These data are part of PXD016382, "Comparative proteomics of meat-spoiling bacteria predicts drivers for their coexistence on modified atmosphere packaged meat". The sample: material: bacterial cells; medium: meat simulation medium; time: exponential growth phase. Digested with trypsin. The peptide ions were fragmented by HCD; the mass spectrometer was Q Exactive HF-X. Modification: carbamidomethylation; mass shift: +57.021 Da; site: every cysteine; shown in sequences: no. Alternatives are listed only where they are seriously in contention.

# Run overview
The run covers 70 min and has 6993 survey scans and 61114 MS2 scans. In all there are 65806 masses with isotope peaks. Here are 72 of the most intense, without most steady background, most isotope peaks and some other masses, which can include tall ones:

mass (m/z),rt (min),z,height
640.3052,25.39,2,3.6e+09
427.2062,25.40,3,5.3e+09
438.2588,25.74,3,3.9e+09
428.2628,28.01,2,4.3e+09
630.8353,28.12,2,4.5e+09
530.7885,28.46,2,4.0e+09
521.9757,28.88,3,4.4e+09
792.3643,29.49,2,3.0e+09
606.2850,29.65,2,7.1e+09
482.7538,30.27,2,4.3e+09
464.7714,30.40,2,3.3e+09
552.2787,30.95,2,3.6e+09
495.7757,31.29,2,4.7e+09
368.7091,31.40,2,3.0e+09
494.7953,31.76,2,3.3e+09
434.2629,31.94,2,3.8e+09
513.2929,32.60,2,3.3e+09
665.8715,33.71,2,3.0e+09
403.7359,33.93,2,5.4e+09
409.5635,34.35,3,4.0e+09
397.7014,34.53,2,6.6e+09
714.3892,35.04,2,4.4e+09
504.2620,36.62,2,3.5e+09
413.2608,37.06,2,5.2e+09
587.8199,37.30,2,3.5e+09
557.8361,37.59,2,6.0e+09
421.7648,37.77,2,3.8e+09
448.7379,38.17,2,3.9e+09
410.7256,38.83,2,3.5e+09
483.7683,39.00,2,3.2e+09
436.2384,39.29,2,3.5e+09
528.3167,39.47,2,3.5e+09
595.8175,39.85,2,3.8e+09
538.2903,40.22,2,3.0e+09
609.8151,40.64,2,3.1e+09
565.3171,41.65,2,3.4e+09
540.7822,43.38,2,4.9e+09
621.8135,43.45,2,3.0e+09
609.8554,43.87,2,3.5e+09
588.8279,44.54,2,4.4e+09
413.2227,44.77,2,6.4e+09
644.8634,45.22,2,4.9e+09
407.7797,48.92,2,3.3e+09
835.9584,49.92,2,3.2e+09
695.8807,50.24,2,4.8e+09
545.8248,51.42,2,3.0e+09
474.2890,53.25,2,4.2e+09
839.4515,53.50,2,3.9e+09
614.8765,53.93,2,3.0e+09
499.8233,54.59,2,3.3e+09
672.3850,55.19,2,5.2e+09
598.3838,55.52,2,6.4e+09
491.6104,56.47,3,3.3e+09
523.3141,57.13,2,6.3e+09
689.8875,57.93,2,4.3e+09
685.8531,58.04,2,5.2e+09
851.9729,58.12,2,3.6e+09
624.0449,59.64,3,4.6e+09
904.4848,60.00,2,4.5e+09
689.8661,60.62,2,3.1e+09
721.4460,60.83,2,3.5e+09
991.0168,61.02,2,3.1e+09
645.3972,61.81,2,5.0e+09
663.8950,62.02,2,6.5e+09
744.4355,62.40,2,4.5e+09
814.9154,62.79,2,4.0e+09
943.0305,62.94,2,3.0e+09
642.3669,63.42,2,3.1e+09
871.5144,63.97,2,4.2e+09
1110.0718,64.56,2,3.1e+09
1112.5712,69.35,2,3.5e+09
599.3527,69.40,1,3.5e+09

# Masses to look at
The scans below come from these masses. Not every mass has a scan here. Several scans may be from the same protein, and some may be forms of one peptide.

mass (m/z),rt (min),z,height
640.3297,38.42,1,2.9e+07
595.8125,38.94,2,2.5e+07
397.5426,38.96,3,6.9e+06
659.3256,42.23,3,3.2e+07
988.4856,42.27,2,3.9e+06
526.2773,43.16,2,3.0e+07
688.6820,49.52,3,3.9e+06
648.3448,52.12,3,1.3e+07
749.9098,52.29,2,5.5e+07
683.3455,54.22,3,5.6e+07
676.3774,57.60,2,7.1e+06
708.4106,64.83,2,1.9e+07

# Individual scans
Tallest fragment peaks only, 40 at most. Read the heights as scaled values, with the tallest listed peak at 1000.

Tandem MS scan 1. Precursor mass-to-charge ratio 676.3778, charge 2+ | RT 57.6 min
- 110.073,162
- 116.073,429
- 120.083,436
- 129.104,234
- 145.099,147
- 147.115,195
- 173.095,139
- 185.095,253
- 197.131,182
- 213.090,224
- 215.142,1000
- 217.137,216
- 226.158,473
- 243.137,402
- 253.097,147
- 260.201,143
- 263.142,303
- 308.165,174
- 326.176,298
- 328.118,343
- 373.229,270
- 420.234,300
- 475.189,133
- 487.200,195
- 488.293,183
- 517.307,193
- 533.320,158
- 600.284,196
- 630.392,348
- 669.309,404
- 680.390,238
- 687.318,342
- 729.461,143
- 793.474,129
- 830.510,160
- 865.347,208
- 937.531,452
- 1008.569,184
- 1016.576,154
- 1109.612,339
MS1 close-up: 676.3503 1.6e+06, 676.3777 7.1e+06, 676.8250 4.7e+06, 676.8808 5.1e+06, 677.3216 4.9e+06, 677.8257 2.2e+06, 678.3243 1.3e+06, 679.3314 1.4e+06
Putative peptide: EITAGSLFICIK
Reliability: 0.99
Protein: UDP-N-acetylmuramoyl-L-alanyl-D-glutamate--2,6-diaminopimelate ligase (murE, A0A7Z8CWH6)
Annotation: 215.142 (a2), 937.531 (y8), 120.083 (imm(F)), 243.137 (b2), 1109.612 (y10), 420.234 (y3), 326.176 (b3-H2O), 680.390 (y5), 129.104 (y1-H2O), 147.115 (y1), 1008.569 (y9), 533.320 (y4), 145.099 (TA-CO internal), 260.201 (y2), 173.095 (TA internal), 793.474 (y6)
Probable second peptide in the scan: DPDFDQFPKFP, 2+, precursor 676.82. Ions: 116.073 (y1), 213.090 (b2), 263.142 (y2), 328.118 (b3), 475.189 (b4), 488.293 (y4), 865.347 (b7)

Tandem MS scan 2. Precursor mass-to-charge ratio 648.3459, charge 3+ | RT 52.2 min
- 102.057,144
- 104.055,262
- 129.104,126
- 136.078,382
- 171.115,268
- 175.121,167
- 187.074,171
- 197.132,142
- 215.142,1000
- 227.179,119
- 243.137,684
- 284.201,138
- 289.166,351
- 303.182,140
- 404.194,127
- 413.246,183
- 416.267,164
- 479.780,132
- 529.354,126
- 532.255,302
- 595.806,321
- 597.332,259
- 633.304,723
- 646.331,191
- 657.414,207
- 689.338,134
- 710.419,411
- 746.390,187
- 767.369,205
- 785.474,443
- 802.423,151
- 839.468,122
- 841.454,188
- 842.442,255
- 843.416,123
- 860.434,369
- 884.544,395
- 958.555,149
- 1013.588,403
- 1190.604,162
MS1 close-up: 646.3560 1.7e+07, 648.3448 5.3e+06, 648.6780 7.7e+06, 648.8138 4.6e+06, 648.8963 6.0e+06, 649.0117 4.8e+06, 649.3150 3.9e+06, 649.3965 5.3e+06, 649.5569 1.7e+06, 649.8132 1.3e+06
Putative peptide: EIPKELEIMNLTQDNR
Reliability: 0.99
Protein: UDP-N-acetylmuramoyl-L-alanyl-D-glutamate--2,6-diaminopimelate ligase (murE, A0A7Z8CWH6)
Annotation: 215.142 (a2), 633.304 (y5), 243.137 (b2), 710.419 (b6), 860.434 (y7), 289.166 (y2), 532.255 (y4), 104.055 (imm(M)), 597.332 (b5), 746.390 (y6), 175.121 (y1), 802.423 (y13 2+), 102.057 (a1), 404.194 (y3), 839.468 (b7)
Probable second peptide in the scan: VAIEVQQILQR, 2+, precursor 648.90. Ions: 171.115 (b2), 284.201 (b3), 303.182 (y2), 413.246 (b4), 416.267 (y3), 529.354 (y4), 657.414 (y5), 785.474 (y6), 884.544 (y7), 1013.588 (y8)

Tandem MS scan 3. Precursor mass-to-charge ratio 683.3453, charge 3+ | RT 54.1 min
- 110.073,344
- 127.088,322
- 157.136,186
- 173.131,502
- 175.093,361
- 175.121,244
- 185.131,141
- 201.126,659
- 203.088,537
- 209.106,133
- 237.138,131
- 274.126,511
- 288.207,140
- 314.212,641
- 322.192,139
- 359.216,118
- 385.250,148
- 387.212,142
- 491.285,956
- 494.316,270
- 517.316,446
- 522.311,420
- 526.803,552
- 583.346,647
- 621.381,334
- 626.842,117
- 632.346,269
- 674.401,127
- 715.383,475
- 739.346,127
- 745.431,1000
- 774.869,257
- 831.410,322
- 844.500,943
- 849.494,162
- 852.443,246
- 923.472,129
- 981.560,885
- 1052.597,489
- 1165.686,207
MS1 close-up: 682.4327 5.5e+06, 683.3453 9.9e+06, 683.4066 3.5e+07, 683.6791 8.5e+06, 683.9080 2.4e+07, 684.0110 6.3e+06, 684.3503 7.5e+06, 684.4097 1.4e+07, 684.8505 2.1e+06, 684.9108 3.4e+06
Putative peptide: AMAILADAFYEHPSNELR
Reliability: 0.99
Protein: UDP-N-acetylmuramoyl-L-alanyl-D-glutamate--2,6-diaminopimelate ligase (murE, A0A7Z8CWH6)
Annotation: 203.088 (b2), 274.126 (b3), 715.383 (y6), 175.093 (a2), 110.073 (imm(H)), 831.410 (y14 2+), 774.869 (y13 2+), 852.443 (y7), 175.121 (y1), 387.212 (b4), 288.207 (y2), 923.472 (y16 2+), 739.346 (y12 2+), 359.216 (a4)
Probable second peptide in the scan: SILAHVLDQTLR, 2+, precursor 683.41. Ions: 201.126 (b2), 314.212 (b3), 385.250 (b4), 517.316 (y4), 522.311 (b5), 621.381 (b6), 632.346 (y5), 745.431 (y6), 844.500 (y7), 849.494 (b8), 981.560 (y8), 1052.597 (y9), 1165.686 (y10)

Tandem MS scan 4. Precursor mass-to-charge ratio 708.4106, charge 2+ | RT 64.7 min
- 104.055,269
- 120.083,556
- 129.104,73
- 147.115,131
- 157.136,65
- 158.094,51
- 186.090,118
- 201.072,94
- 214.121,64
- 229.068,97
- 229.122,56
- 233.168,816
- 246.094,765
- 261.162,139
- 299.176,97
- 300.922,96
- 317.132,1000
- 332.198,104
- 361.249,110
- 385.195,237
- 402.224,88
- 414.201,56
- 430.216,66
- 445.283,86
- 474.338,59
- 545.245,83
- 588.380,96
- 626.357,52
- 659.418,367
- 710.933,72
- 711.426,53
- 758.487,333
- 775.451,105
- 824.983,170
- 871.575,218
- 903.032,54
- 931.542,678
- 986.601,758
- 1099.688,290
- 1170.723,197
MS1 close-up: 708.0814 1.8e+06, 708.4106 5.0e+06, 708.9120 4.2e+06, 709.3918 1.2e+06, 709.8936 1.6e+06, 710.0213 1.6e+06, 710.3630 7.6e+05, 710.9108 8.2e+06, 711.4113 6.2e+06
Putative peptide: MNAIDLVANLTLK
Reliability: 0.99
Protein: UDP-N-acetylmuramoyl-L-alanyl-D-glutamate--2,6-diaminopimelate ligase (murE, A0A7Z8CWH6)
Annotation: 317.132 (b3), 246.094 (b2), 986.601 (y9), 659.418 (y6), 758.487 (y7), 1099.688 (y10), 104.055 (imm(M)), 871.575 (y8), 1170.723 (y11), 147.115 (y1), 186.090 (NA internal), 361.249 (y3), 229.068 (b2-NH3), 299.176 (NAI internal), 588.380 (y5), 402.224 (a4), 545.245 (b5), 129.104 (y1-H2O), 430.216 (b4), 474.338 (y4), 414.201 (NAID internal), 229.122 (ID internal), 158.094 (NA-CO internal)

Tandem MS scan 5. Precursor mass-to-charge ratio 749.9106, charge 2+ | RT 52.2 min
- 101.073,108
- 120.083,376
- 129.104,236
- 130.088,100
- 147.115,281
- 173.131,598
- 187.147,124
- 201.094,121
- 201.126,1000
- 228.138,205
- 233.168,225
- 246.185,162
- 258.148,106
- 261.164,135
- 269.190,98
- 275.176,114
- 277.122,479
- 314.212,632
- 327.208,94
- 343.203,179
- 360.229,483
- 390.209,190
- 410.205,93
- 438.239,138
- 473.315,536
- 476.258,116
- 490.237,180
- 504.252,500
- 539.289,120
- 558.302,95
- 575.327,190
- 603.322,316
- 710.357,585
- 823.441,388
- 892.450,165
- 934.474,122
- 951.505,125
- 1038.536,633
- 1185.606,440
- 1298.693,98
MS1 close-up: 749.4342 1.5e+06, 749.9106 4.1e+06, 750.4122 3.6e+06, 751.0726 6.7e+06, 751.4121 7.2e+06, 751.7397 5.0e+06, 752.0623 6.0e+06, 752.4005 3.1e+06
Putative peptide: SLLFSQLGNTYQK
Reliability: 0.99
Protein: UDP-N-acetylmuramoyl-L-alanyl-D-glutamate--2,6-diaminopimelate ligase (murE, A0A7Z8CWH6)
Annotation: 201.126 (b2), 1038.536 (y9), 314.212 (b3), 173.131 (a2), 710.357 (y6), 1185.606 (y10), 823.441 (y7), 120.083 (imm(F)), 147.115 (y1), 129.104 (y1-H2O), 233.168 (LF-CO internal), 438.239 (y3), 261.164 (LF internal), 951.505 (y8), 934.474 (y8-NH3), 539.289 (y4), 476.258 (y8 2+), 275.176 (y2), 101.073 (imm(Q)), 258.148 (y2-NH3), 130.088 (y1-NH3), 1298.693 (y11)

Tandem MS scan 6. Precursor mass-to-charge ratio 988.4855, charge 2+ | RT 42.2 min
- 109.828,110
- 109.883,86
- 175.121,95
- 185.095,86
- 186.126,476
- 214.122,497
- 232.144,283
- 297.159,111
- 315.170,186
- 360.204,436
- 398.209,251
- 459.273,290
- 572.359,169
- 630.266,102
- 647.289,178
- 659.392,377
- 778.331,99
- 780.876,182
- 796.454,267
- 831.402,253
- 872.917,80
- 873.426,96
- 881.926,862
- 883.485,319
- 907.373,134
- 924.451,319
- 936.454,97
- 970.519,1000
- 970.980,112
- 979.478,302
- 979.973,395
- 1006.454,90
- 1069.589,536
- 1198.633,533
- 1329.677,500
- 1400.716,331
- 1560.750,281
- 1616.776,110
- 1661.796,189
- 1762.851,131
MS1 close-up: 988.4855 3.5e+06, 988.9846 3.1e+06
Putative peptide: NVTTCAMEVSSHSLVQGR
Reliability: 0.99
Protein: UDP-N-acetylmuramoyl-L-alanyl-D-glutamate--2,6-diaminopimelate ligase (murE, A0A7Z8CWH6)
Annotation: 970.519 (y9), 881.926 (y16 2+), 1069.589 (y10), 1198.633 (y11), 1329.677 (y12), 214.122 (b2), 186.126 (a2), 360.204 (y3), 979.973 (p-NH3 2+), 659.392 (y6), 1400.716 (y13), 883.485 (y8), 979.478 (p-H2O 2+), 459.273 (y4), 232.144 (y2), 1560.750 (y14), 796.454 (y7), 831.402 (y15 2+), 398.209 (b4-H2O), 1661.796 (y15), 315.170 (b3), 780.876 (y14 2+), 647.289 (b6), 572.359 (y5), 907.373 (b8), 1762.851 (y16), 297.159 (b3-H2O), 1616.776 (b15), 630.266 (b6-NH3), 778.331 (b7), 873.426 (b16 2+ M+1), 175.121 (y1), 1006.454 (b9), 872.917 (b16 2+)

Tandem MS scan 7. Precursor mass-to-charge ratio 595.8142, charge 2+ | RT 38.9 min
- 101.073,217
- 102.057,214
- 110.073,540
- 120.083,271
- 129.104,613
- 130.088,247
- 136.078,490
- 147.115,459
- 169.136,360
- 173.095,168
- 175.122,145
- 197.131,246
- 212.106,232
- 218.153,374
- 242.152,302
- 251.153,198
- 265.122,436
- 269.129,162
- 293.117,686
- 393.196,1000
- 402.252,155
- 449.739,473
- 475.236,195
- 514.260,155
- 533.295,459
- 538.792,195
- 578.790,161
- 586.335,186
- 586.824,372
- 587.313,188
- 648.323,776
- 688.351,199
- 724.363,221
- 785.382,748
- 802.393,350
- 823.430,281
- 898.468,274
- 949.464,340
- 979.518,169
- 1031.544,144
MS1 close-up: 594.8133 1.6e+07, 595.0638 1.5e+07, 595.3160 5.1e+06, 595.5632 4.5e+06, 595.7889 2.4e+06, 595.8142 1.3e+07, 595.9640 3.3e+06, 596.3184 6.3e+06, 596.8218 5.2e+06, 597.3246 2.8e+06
Putative peptide: NPGVVEYVDAK
Reliability: 0.90
Annotation: 129.104 (y1-H2O), 136.078 (imm(Y)), 147.115 (y1), 218.153 (y2), 823.430 (y7), 130.088 (y1-NH3), 212.106 (b2), 724.363 (y6), 102.057 (imm(E)), 538.792 (y10 2+), 979.518 (y9), 269.129 (b3)
Probable second peptide in the scan: GALFNGHEFAK, 2+, precursor 595.80. Ions: 242.152 (b3), 688.351 (y6), 802.393 (y7), 949.464 (y8)

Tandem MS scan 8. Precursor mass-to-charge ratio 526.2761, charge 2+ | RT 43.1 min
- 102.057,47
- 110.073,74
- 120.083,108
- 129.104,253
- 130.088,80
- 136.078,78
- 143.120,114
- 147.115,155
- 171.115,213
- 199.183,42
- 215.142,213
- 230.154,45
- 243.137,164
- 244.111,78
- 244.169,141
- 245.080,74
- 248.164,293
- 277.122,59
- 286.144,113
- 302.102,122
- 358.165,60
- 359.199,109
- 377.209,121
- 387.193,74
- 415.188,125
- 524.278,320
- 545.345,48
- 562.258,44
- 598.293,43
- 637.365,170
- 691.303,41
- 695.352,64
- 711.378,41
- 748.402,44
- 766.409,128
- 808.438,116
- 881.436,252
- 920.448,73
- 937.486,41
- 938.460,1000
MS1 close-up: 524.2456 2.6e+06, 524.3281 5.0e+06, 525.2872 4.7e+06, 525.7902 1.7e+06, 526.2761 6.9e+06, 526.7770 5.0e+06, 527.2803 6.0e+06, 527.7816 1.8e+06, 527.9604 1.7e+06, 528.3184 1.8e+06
Putative peptide: IGDEIFETK
Reliability: 0.99
Protein: UDP-N-acetylmuramoyl-L-alanyl-D-glutamate--2,6-diaminopimelate ligase (murE, A0A7Z8CWH6)
Annotation: 938.460 (y8), 524.278 (y4), 248.164 (y2), 129.104 (y1-H2O), 881.436 (y7), 171.115 (b2), 215.142 (EI-CO internal), 637.365 (y5), 243.137 (EI internal), 147.115 (y1), 766.409 (y6), 415.188 (b4), 302.102 (GDE internal), 377.209 (y3), 143.120 (a2), 286.144 (b3), 359.199 (y3-H2O), 120.083 (imm(F)), 130.088 (y1-NH3), 245.080 (DE internal), 387.193 (a4), 920.448 (y8-H2O), 358.165 (DEI internal), 277.122 (FE internal), 102.057 (imm(E)), 230.154 (y2-H2O), 748.402 (y6-H2O)

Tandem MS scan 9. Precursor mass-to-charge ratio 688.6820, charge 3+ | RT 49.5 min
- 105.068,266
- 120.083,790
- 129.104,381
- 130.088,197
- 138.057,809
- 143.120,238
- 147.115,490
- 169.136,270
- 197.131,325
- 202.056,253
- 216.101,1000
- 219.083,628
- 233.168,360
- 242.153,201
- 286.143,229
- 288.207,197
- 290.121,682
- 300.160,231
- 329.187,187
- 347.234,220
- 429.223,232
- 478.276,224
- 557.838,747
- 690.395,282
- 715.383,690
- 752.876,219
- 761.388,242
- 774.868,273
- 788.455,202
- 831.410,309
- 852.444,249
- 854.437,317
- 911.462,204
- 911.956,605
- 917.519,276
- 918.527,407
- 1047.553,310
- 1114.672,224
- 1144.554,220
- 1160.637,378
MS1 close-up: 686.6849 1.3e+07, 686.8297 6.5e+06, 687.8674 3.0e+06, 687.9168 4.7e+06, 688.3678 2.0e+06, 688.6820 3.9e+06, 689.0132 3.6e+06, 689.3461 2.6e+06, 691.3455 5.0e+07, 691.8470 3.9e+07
Against scan 3, the neutral mass is about 16.01 Da heavier. The peaks in common include that scan's y2, y6, y7, y13 2+ and y14 2+.
Putative peptide: AM[Oxidation]AILADAFYEHPSNELR
Reliability: 0.90
Protein: UDP-N-acetylmuramoyl-L-alanyl-D-glutamate--2,6-diaminopimelate ligase (murE, A0A7Z8CWH6)
Annotation: 120.083 (imm(F)), 715.383 (y6), 290.121 (b3), 219.083 (b2), 831.410 (y14 2+), 774.868 (y13 2+), 852.444 (y7), 300.160 (LAD internal), 1144.554 (y9), 288.207 (y2)

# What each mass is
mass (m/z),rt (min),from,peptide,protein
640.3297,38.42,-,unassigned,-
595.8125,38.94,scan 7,NPGVVEYVDAK,-
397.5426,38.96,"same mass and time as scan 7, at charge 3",NPGVVEYVDAK,-
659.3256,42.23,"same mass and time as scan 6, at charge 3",NVTTCAMEVSSHSLVQGR,murE
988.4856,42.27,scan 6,NVTTCAMEVSSHSLVQGR,murE
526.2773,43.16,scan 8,IGDEIFETK,murE
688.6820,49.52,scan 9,AM[Oxidation]AILADAFYEHPSNELR,murE
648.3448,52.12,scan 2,EIPKELEIMNLTQDNR,murE
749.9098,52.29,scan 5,SLLFSQLGNTYQK,murE
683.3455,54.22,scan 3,AMAILADAFYEHPSNELR,murE
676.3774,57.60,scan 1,EITAGSLFICIK,murE
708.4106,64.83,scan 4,MNAIDLVANLTLK,murE

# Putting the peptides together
- Scans 1, 2, 3, 4, 5, 6, 8 and 9: 7 peptides of UDP-N-acetylmuramoyl-L-alanyl-D-glutamate--2,6-diaminopimelate ligase (murE, A0A7Z8CWH6). These scans cover residues 1-13, 18-45, 87-104, 142-150, 170-187 and 220-232 of its 491 residues.